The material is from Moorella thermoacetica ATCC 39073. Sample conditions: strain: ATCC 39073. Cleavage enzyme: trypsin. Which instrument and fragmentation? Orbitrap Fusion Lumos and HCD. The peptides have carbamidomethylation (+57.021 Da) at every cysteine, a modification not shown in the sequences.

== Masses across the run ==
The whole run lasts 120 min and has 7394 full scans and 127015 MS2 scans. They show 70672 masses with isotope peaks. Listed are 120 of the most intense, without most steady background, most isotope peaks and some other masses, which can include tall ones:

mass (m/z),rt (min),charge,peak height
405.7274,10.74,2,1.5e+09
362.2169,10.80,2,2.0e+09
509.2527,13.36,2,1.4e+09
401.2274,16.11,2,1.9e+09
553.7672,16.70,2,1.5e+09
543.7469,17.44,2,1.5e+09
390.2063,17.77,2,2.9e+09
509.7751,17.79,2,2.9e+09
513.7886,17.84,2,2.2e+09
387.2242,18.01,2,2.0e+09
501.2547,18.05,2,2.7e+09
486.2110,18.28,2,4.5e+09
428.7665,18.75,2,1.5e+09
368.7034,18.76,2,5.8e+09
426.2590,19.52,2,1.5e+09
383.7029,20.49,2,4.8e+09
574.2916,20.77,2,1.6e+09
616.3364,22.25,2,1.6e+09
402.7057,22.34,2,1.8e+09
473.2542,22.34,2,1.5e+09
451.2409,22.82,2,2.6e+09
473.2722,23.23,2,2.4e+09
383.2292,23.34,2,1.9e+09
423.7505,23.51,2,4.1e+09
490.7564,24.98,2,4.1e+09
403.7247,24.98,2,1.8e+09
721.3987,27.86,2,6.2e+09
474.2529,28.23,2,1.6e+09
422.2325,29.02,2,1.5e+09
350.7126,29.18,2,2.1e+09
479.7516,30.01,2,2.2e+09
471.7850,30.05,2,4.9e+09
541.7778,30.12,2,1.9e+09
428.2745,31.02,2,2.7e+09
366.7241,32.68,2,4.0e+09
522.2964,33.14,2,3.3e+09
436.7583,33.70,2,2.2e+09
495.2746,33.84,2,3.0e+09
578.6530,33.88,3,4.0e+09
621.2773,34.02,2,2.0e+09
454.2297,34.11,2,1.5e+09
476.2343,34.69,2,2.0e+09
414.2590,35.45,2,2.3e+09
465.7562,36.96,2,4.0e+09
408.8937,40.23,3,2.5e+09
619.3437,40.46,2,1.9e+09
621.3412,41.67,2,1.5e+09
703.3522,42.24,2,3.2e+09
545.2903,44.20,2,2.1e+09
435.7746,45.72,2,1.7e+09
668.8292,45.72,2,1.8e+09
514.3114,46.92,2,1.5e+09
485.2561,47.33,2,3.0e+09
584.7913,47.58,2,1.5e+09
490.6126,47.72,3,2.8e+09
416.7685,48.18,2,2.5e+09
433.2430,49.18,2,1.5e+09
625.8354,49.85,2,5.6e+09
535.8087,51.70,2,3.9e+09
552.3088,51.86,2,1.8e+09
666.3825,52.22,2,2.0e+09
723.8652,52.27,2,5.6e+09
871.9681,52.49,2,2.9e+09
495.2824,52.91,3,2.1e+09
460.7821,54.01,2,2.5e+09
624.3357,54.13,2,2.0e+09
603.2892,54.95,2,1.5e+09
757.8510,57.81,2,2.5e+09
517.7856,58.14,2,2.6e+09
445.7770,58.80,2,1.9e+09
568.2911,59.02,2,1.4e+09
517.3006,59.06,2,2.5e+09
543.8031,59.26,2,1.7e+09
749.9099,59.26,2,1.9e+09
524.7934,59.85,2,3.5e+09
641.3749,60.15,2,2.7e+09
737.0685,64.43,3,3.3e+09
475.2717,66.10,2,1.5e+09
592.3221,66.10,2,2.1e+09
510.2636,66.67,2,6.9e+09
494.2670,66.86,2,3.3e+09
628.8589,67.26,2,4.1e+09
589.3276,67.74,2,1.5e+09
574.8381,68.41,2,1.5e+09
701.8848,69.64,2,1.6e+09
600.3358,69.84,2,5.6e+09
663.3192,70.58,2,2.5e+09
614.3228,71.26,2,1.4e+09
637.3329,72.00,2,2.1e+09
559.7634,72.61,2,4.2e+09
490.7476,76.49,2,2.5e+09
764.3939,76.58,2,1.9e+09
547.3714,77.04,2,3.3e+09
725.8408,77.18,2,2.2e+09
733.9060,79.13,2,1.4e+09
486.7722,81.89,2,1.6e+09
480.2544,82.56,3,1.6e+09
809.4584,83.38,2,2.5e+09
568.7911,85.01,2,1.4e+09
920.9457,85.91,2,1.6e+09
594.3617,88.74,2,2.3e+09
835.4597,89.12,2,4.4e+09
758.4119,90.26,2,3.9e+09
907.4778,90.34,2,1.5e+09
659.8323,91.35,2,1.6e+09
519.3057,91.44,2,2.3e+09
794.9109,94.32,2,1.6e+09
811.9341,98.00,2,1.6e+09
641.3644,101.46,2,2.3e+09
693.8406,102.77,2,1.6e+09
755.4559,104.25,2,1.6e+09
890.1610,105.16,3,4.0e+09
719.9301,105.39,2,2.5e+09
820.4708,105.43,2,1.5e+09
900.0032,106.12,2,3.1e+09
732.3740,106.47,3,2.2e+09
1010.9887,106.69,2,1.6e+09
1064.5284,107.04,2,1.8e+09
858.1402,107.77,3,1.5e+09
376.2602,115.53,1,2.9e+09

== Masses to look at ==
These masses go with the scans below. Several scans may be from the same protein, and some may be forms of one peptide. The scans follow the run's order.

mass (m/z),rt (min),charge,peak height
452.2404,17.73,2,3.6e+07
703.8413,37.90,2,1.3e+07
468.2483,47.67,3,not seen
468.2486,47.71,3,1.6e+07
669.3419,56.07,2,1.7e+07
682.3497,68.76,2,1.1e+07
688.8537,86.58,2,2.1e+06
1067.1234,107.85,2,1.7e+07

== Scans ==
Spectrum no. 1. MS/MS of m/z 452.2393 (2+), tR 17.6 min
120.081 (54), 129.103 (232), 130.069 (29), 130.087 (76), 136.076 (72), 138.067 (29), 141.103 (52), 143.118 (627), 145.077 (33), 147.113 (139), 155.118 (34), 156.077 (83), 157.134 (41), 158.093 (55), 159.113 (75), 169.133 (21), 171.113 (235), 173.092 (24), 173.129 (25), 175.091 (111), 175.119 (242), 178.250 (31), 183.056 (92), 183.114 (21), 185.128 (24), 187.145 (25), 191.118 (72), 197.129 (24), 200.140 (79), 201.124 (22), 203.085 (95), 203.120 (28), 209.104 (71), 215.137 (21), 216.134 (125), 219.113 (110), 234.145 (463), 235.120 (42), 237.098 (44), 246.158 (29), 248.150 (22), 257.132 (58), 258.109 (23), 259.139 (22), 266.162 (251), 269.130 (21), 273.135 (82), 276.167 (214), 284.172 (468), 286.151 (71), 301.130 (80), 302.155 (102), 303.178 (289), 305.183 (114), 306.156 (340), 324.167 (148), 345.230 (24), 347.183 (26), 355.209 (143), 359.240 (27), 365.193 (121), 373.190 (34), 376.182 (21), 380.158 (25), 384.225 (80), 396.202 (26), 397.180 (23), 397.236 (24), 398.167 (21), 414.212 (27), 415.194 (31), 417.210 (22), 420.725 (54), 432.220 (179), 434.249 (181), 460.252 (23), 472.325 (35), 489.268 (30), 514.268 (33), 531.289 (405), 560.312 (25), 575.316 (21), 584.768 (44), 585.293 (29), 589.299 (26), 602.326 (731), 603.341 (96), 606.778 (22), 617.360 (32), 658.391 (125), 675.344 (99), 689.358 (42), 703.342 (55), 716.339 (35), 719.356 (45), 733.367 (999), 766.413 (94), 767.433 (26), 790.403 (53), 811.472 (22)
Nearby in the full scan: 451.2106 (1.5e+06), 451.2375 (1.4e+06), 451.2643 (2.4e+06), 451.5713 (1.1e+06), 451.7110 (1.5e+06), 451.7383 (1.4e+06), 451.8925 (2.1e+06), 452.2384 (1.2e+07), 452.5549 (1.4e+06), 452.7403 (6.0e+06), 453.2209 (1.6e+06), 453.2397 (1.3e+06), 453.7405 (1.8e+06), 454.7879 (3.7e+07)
Peptide candidates:
  AVMAVEQR [almost certain, 99%]
From: 2-amino-4-hydroxy-6-hydroxymethyldihydropteridine diphosphokinase (Moth_0139, Q2RM62)
Labelled peaks:
175.119 → y1
303.178 → y2
432.220 → y3
531.289 → y4
602.326 → y5
733.367 → y6
171.113 → b2
302.155 → b3
373.190 → b4
158.093 → y1-NH3
286.151 → y2-NH3
414.212 → y3-H2O
415.194 → y3-NH3
514.268 → y4-NH3
716.339 → y6-NH3
143.118 → a2
175.091 → internal-MA-CO
203.085 → internal-MA
258.109 → internal-EQ

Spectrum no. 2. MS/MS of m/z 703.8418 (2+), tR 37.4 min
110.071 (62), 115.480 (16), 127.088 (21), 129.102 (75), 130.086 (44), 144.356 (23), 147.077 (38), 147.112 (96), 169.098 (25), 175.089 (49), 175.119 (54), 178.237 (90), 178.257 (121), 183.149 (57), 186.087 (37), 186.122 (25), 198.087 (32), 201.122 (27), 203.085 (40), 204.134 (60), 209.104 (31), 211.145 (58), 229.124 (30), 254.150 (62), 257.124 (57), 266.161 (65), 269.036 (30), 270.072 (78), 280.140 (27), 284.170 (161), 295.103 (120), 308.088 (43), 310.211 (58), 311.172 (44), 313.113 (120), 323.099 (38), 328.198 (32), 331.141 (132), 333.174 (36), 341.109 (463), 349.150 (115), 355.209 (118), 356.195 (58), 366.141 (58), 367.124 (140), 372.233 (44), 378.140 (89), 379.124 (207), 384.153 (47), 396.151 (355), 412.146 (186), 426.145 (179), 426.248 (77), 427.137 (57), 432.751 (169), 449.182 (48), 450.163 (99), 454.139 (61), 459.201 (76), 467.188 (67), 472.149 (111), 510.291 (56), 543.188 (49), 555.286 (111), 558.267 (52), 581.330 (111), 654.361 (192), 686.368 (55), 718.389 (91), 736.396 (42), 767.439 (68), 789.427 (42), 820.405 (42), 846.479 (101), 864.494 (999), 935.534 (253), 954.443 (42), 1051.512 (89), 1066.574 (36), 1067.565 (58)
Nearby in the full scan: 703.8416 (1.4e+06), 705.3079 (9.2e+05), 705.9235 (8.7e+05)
Peptide candidates: unassigned

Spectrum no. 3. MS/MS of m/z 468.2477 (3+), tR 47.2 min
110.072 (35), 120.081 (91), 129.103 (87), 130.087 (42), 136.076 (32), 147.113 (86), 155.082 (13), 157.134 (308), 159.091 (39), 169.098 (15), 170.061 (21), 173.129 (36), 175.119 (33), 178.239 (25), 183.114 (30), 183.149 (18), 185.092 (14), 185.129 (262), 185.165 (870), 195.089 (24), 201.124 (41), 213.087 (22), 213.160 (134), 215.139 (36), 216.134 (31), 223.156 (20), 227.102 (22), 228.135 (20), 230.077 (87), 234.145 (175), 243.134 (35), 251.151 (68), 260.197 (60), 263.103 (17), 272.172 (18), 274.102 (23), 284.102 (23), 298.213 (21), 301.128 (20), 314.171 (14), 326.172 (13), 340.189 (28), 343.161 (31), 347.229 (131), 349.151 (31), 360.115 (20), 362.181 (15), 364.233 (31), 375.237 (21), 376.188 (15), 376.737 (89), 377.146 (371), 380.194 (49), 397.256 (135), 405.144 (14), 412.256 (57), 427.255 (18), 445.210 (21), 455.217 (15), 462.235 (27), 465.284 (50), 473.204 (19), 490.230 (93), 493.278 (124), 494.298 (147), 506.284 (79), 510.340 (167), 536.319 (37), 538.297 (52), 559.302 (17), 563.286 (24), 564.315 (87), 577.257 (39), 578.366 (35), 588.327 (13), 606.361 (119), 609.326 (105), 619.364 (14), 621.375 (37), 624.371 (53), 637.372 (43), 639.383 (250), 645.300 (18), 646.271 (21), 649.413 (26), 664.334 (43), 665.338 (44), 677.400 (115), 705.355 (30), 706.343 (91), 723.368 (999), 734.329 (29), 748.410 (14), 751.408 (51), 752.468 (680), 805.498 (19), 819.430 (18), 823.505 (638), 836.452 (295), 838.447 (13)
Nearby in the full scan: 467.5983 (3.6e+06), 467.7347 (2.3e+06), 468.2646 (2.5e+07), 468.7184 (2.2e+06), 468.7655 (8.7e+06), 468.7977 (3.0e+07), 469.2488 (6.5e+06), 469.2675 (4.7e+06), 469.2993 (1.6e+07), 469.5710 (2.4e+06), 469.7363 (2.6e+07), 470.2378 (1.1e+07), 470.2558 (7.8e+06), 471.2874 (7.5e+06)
Peptide candidates:
  VTEPDLEIPHPR [highly likely, 90%]
From: 2-amino-4-hydroxy-6-hydroxymethyldihydropteridine diphosphokinase (Moth_0139, Q2RM62)
Labelled peaks:
175.119 → y1
272.172 → y2
506.284 → y4
619.364 → y5
748.410 → y6
201.124 → b2
183.114 → b2-H2O
173.129 → a2
110.072 → immonium H
Looks chimeric with: IALELHLK (2+, m/z 468.80): y1 147.113, b2 185.129, y2 260.197, b3 298.213, y3 397.256, b4 427.255, y4 510.340, y5 639.383, b6 677.400, y6 752.468, y7 823.505

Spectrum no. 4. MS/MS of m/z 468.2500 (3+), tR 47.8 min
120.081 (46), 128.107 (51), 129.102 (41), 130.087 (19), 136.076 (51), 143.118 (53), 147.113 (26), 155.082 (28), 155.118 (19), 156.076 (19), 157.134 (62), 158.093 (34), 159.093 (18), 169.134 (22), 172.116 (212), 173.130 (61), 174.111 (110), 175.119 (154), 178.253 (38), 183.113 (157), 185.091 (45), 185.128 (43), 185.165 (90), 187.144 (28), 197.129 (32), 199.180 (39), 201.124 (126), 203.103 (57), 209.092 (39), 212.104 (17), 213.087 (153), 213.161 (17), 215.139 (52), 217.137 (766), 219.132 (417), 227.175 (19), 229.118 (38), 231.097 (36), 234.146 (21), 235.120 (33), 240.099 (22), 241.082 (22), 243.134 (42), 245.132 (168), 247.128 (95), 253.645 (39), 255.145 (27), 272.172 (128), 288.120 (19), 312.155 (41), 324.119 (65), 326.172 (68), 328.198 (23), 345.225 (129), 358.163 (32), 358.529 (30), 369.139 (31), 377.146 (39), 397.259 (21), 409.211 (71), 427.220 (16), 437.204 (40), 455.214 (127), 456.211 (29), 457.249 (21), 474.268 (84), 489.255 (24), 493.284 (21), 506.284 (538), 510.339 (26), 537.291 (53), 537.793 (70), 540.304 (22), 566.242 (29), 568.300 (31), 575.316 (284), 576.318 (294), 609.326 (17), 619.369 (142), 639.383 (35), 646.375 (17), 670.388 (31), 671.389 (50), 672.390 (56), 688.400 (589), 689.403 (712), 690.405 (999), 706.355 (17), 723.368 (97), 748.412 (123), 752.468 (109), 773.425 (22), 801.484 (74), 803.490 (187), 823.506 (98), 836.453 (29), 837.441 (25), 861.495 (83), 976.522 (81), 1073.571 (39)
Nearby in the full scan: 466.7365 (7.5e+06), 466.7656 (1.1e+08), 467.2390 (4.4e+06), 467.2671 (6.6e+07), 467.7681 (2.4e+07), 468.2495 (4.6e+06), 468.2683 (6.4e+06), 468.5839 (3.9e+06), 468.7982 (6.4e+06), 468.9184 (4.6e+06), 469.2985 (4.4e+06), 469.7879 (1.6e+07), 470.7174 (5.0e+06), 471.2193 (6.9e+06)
The same precursor as scan 3. The peaks in common include that scan's b2, y1, y2, y4, y5 and y6.
Peptide candidates:
  VTEPDLEIPHPR [almost certain, 99%]
From: 2-amino-4-hydroxy-6-hydroxymethyldihydropteridine diphosphokinase (Moth_0139, Q2RM62)
Labelled peaks:
175.119 → y1
272.172 → y2
506.284 → y4
253.645 → y4++
619.369 → y5
748.412 → y6
861.495 → y7
976.522 → y8
1073.571 → y9
537.291 → y9++
358.529 → y9+++
201.124 → b2
427.220 → b4
158.093 → y1-NH3
255.145 → y2-NH3
489.255 → y4-NH3
245.132 → y4-NH3++
183.113 → b2-H2O
312.155 → b3-H2O
409.211 → b4-H2O
173.130 → a2
326.172 → internal-PDL
358.163 → internal-DLE
455.214 → internal-EPDL
568.300 → internal-PDLEI
537.793 → y9++ iso1
Looks chimeric with: IALELHLK (2+, m/z 468.80): y1 147.113, b2 185.128, y3 397.259, y4 510.339, y5 639.383, y6 752.468, y7 823.506

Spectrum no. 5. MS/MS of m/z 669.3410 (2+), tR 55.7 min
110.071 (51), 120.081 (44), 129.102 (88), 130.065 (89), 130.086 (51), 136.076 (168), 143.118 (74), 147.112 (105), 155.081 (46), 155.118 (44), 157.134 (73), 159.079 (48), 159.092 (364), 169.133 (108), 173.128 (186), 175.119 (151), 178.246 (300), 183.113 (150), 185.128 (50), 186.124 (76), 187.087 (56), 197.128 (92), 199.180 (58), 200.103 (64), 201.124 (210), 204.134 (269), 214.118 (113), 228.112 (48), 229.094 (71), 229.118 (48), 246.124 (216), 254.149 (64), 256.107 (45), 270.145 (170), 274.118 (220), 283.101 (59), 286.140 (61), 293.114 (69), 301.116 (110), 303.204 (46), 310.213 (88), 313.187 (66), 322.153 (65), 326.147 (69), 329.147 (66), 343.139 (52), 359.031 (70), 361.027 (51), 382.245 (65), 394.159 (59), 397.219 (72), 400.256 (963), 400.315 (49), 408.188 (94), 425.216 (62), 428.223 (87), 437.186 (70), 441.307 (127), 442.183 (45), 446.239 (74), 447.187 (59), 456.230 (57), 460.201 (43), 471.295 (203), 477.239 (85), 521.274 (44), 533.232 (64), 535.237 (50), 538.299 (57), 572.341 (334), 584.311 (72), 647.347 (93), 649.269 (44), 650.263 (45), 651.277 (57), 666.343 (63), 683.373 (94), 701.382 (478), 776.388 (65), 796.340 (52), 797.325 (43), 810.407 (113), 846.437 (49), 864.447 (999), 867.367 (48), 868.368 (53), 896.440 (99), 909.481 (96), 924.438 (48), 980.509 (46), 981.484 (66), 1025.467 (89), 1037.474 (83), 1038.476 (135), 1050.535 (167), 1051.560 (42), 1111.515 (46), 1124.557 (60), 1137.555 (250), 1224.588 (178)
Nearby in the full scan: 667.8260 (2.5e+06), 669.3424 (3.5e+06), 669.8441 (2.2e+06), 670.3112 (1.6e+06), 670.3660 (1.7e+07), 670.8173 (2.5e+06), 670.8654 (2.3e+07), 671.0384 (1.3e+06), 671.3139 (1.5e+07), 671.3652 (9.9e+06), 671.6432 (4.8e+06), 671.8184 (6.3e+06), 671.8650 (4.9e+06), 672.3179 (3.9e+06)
Peptide candidates:
  LSSWYETAPVGK [more likely than not, 65%]
  ISSWYETAPVGK [less likely, 35%]
From: 2-amino-4-hydroxy-6-hydroxymethyldihydropteridine diphosphokinase (Moth_0139, Q2RM62)
Labelled peaks (best match):
147.112 → y1
204.134 → y2
303.204 → y3
400.256 → y4
471.295 → y5
572.341 → y6
701.382 → y7
864.447 → y8
1050.535 → y9
1137.555 → y10
1224.588 → y11
201.124 → b2
129.102 → y1-H2O
130.086 → y1-NH3
186.124 → y2-H2O
382.245 → y4-H2O
683.373 → y7-H2O
846.437 → y8-H2O
183.113 → b2-H2O
270.145 → b3-H2O
456.230 → b4-H2O
173.128 → a2
169.133 → internal-PV-CO
197.128 → internal-PV
246.124 → internal-SW-CO
254.149 → internal-PVG
256.107 → internal-SW-H2O
274.118 → internal-SW
293.114 → internal-YE
394.159 → internal-YET
136.076 → immonium Y
159.092 → immonium W

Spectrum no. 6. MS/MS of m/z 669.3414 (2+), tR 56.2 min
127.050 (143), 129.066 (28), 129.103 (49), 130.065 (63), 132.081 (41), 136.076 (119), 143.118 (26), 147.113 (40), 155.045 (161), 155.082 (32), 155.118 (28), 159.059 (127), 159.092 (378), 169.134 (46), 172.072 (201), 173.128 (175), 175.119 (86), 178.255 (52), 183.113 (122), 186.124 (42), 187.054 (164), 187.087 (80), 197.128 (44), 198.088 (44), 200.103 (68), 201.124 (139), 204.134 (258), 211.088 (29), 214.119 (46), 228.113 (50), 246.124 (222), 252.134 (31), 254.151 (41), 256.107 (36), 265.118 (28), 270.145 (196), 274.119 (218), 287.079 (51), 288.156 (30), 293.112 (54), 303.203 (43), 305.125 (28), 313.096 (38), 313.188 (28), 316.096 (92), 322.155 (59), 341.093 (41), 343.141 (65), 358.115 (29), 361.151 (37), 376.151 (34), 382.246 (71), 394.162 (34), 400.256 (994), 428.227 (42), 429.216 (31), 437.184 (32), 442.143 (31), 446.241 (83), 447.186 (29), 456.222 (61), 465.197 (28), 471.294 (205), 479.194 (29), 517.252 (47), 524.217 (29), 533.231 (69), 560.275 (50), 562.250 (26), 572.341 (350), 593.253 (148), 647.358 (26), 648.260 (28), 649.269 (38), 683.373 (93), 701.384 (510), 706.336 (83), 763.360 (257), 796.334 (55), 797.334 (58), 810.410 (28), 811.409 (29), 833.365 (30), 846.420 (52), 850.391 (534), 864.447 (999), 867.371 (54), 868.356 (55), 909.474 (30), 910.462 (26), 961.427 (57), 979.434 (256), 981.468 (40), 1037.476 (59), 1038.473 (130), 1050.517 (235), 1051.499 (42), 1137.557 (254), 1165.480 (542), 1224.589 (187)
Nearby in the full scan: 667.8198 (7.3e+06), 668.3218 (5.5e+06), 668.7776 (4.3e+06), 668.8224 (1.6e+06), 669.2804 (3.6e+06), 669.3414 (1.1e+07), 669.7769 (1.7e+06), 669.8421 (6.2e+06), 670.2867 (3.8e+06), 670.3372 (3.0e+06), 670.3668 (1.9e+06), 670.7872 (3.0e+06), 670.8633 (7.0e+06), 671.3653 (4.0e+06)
Peptide candidates:
  LSSWYETAPVGK [more likely than not, 65%]
  ISSWYETAPVGK [less likely, 35%]
From: 2-amino-4-hydroxy-6-hydroxymethyldihydropteridine diphosphokinase (Moth_0139, Q2RM62)
Labelled peaks (best match):
147.113 → y1
204.134 → y2
303.203 → y3
400.256 → y4
471.294 → y5
572.341 → y6
701.384 → y7
864.447 → y8
1050.517 → y9
1137.557 → y10
1224.589 → y11
201.124 → b2
288.156 → b3
129.103 → y1-H2O
186.124 → y2-H2O
382.246 → y4-H2O
683.373 → y7-H2O
517.252 → y9-NH3++
560.275 → y10-H2O++
183.113 → b2-H2O
270.145 → b3-H2O
456.222 → b4-H2O
173.128 → a2
169.134 → internal-PV-CO
197.128 → internal-PV
246.124 → internal-SW-CO
254.151 → internal-PVG
256.107 → internal-SW-H2O
265.118 → internal-YE-CO
274.119 → internal-SW
293.112 → internal-YE
343.141 → internal-SSW-H2O
361.151 → internal-SSW
376.151 → internal-YET-H2O
394.162 → internal-YET
437.184 → internal-SWY
465.197 → internal-YETA
479.194 → internal-WYE
524.217 → internal-SSWY
136.076 → immonium Y
159.092 → immonium W

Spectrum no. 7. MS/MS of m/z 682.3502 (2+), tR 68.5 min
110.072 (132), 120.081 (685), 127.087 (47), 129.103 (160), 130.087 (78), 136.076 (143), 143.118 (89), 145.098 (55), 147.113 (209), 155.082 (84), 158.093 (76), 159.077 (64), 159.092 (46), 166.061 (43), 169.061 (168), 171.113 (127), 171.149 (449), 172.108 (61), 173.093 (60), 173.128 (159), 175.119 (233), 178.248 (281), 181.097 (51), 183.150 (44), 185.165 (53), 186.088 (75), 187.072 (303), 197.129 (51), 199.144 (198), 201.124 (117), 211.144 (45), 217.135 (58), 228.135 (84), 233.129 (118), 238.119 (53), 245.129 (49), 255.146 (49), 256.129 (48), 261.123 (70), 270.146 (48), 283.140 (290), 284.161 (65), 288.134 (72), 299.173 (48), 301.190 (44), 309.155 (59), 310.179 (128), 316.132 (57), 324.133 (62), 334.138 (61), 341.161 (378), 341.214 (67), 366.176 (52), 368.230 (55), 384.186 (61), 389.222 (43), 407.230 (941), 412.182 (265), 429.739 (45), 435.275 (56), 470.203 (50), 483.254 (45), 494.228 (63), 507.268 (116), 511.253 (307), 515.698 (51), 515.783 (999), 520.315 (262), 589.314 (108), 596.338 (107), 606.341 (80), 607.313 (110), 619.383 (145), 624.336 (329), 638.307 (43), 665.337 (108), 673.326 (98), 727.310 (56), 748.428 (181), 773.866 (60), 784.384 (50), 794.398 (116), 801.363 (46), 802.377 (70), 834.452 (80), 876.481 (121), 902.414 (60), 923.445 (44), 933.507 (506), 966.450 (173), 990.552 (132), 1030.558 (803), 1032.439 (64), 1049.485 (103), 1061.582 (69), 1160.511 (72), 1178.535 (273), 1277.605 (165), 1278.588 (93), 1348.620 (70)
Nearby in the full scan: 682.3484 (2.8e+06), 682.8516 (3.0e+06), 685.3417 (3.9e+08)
Peptide candidates:
  EGFPGQEVLPYK [almost certain, 99%]
From: 2-amino-4-hydroxy-6-hydroxymethyldihydropteridine diphosphokinase (Moth_0139, Q2RM62)
Labelled peaks:
147.113 → y1
310.179 → y2
407.230 → y3
520.315 → y4
619.383 → y5
748.428 → y6
876.481 → y7
933.507 → y8
1030.558 → y9
515.783 → y9++
589.314 → y10++
187.072 → b2
334.138 → b3
129.103 → y1-H2O
130.087 → y1-NH3
429.739 → y7-H2O++
507.268 → y9-NH3++
169.061 → b2-H2O
316.132 → b3-H2O
470.203 → b5-H2O
727.310 → b7-H2O
159.077 → a2
127.087 → internal-PG-CO
155.082 → internal-PG
158.093 → internal-GQ-CO
183.150 → internal-LP-CO
186.088 → internal-GQ
211.144 → internal-LP
217.135 → internal-FP-CO
233.129 → internal-PY-CO
245.129 → internal-FP
261.123 → internal-PY
283.140 → internal-PGQ
412.182 → internal-PGQE
511.253 → internal-PGQEV
624.336 → internal-PGQEVL
120.081 → immonium F
136.076 → immonium Y

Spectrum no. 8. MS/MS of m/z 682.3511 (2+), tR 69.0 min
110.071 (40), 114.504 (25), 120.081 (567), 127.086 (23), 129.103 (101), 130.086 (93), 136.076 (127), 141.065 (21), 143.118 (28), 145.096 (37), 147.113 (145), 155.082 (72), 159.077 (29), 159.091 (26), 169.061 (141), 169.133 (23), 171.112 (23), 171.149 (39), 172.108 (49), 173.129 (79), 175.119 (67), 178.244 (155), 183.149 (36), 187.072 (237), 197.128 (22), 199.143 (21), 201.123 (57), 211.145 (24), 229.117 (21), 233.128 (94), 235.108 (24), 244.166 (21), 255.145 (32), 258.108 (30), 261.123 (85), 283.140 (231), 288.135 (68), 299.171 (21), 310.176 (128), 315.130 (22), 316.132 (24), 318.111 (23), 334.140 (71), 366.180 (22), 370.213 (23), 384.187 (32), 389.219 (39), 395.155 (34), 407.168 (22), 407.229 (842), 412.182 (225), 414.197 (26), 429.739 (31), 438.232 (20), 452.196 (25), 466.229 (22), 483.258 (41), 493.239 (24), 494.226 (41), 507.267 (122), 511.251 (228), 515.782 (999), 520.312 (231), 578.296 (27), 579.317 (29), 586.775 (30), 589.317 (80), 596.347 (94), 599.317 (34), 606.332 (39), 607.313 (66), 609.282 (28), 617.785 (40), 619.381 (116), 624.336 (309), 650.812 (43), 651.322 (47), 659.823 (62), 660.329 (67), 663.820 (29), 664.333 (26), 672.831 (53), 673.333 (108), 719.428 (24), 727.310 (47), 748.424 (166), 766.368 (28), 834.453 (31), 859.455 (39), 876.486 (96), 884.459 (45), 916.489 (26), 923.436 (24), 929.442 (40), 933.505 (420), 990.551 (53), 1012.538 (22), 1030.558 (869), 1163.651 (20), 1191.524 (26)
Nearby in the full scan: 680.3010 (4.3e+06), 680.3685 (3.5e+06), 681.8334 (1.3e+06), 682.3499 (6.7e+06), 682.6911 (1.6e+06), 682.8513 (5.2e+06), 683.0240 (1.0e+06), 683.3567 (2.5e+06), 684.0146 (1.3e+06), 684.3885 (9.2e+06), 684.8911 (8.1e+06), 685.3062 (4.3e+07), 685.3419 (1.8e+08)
The same precursor as scan 7. Recurring here: that scan's y4, y5, y6, y7, y8, y9, y9++ and y10++.
Peptide candidates:
  EGFPGQEVLPYK [almost certain, 99%]
From: 2-amino-4-hydroxy-6-hydroxymethyldihydropteridine diphosphokinase (Moth_0139, Q2RM62)
Labelled peaks:
147.113 → y1
310.176 → y2
407.229 → y3
520.312 → y4
619.381 → y5
748.424 → y6
876.486 → y7
933.505 → y8
1030.558 → y9
515.782 → y9++
589.317 → y10++
187.072 → b2
334.140 → b3
129.103 → y1-H2O
130.086 → y1-NH3
389.219 → y3-H2O
859.455 → y7-NH3
429.739 → y7-H2O++
507.267 → y9-NH3++
169.061 → b2-H2O
316.132 → b3-H2O
727.310 → b7-H2O
159.077 → a2
127.086 → internal-PG-CO
155.082 → internal-PG
183.149 → internal-LP-CO
201.123 → internal-EV-CO
211.145 → internal-LP
229.117 → internal-EV
233.128 → internal-PY-CO
258.108 → internal-QE
261.123 → internal-PY
283.140 → internal-PGQ
315.130 → internal-GQE
412.182 → internal-PGQE
414.197 → internal-GQEV
511.251 → internal-PGQEV
624.336 → internal-PGQEVL
120.081 → immonium F
136.076 → immonium Y

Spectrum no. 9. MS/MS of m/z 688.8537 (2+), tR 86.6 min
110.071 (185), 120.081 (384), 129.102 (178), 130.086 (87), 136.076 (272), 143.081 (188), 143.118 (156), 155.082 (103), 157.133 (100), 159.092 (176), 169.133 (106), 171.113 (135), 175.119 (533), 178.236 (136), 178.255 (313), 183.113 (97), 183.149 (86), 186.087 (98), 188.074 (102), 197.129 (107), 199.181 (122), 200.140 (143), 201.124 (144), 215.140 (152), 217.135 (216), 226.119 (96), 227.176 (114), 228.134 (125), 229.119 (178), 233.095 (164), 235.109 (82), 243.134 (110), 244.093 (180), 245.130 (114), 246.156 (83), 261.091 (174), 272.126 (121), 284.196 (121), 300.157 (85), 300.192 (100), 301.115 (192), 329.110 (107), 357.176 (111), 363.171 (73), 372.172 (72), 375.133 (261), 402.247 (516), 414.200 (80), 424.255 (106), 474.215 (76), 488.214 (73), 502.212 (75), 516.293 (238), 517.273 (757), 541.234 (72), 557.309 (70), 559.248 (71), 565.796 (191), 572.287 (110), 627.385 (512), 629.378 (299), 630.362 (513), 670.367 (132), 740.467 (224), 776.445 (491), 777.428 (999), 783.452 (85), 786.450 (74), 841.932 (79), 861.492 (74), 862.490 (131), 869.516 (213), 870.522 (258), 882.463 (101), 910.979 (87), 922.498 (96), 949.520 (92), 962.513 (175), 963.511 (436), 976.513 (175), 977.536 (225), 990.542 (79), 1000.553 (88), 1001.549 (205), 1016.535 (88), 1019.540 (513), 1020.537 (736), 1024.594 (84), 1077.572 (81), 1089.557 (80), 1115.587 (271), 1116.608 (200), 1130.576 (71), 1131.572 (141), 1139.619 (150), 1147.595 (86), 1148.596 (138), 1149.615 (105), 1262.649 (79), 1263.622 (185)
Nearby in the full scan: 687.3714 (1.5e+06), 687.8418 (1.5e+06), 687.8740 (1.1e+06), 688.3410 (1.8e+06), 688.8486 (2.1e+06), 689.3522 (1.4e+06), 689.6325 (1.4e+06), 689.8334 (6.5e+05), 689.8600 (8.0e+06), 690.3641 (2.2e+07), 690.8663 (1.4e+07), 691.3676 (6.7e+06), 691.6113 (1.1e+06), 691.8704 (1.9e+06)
Peptide candidates:
  IDQGWFLN[Deamidated]GVAR [almost certain, 99%]
From: 2-amino-4-hydroxy-6-hydroxymethyldihydropteridine diphosphokinase (Moth_0139, Q2RM62)
Labelled peaks:
175.119 → y1
246.156 → y2
402.247 → y4
517.273 → y5
630.362 → y6
777.428 → y7
963.511 → y8
1020.537 → y9
1148.596 → y10
1263.622 → y11
229.119 → b2
357.176 → b3
414.200 → b4
1131.572 → y10-NH3
201.124 → a2
228.134 → internal-GVA
272.126 → internal-N[Deamidated]GV
301.115 → internal-DQG
120.081 → immonium F
159.092 → immonium W

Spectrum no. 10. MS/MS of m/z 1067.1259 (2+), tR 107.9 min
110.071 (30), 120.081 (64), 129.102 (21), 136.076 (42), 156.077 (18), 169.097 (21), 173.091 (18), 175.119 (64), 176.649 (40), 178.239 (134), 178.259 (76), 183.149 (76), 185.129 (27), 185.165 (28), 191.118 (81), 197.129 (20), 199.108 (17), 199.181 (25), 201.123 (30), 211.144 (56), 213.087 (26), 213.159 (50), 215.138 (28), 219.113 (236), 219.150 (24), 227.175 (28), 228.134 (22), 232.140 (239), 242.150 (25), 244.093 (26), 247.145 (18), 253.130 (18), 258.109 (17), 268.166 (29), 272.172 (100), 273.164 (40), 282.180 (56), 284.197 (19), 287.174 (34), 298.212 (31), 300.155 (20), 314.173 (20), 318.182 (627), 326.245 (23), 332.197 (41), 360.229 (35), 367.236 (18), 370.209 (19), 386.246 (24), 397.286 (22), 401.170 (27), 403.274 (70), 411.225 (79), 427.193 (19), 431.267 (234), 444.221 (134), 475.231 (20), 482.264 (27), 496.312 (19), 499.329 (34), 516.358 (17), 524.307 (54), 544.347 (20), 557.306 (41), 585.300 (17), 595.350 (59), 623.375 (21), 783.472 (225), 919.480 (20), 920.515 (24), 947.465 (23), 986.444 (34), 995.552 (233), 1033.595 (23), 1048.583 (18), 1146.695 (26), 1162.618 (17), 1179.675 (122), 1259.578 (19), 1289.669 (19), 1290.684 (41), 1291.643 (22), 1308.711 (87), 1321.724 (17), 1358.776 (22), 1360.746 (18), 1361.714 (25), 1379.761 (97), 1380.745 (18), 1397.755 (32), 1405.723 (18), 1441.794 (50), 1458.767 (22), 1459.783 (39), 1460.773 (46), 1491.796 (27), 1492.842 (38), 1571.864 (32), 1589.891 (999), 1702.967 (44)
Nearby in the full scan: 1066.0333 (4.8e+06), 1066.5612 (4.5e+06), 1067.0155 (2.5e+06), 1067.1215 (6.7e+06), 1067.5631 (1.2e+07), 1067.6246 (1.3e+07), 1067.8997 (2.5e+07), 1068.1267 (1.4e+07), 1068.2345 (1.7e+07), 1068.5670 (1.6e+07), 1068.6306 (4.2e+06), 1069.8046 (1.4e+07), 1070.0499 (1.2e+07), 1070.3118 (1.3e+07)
Peptide candidates:
  AFVLIPLAEIAPDLLLPDGR [almost certain, 99%]
From: 2-amino-4-hydroxy-6-hydroxymethyldihydropteridine diphosphokinase (Moth_0139, Q2RM62)
Labelled peaks:
175.119 → y1
232.140 → y2
444.221 → y4
557.306 → y5
783.472 → y7
995.552 → y9
1179.675 → y11
1308.711 → y12
1379.761 → y13
1492.842 → y14
1589.891 → y15
1702.967 → y16
219.113 → b2
318.182 → b3
431.267 → b4
544.347 → b5
427.193 → y4-NH3
1048.583 → y10-H2O
1571.864 → y15-H2O
191.118 → a2
516.358 → a5
169.097 → internal-AP
183.149 → internal-IP-CO
185.129 → internal-LA
185.165 → internal-VL-CO
199.181 → internal-LI-CO
211.144 → internal-IP
213.087 → internal-PD
213.159 → internal-VL
219.150 → internal-FV-CO
227.175 → internal-LI
247.145 → internal-FV
282.180 → internal-PLA
314.173 → internal-LAE
326.245 → internal-VLI
360.229 → internal-FVL
411.225 → internal-PLAE
524.307 → internal-PLAEI
595.350 → internal-PLAEIA
120.081 → immonium F

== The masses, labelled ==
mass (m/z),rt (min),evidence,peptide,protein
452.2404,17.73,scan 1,AVMAVEQR,2-amino-4-hydroxy-6-hydroxymethyldihydropteridine diphosphokinase (Q2RM62)
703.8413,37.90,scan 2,unassigned,-
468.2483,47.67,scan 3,VTEPDLEIPHPR,2-amino-4-hydroxy-6-hydroxymethyldihydropteridine diphosphokinase (Q2RM62)
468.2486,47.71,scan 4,VTEPDLEIPHPR,2-amino-4-hydroxy-6-hydroxymethyldihydropteridine diphosphokinase (Q2RM62)
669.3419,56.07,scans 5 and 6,LSSWYETAPVGK (I or L uncertain),2-amino-4-hydroxy-6-hydroxymethyldihydropteridine diphosphokinase (Q2RM62)
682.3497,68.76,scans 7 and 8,EGFPGQEVLPYK,2-amino-4-hydroxy-6-hydroxymethyldihydropteridine diphosphokinase (Q2RM62)
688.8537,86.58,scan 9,IDQGWFLN[Deamidated]GVAR,2-amino-4-hydroxy-6-hydroxymethyldihydropteridine diphosphokinase (Q2RM62)
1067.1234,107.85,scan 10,AFVLIPLAEIAPDLLLPDGR,2-amino-4-hydroxy-6-hydroxymethyldihydropteridine diphosphokinase (Q2RM62)

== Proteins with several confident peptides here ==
- Scans 1, 3, 4, 5, 6, 7, 8, 9 and 10: 6 peptides of 2-amino-4-hydroxy-6-hydroxymethyldihydropteridine diphosphokinase (Moth_0139, Q2RM62). These scans cover residues 44-67, 80-87, 113-124, 129-148 and 156-167 of its 171 residues.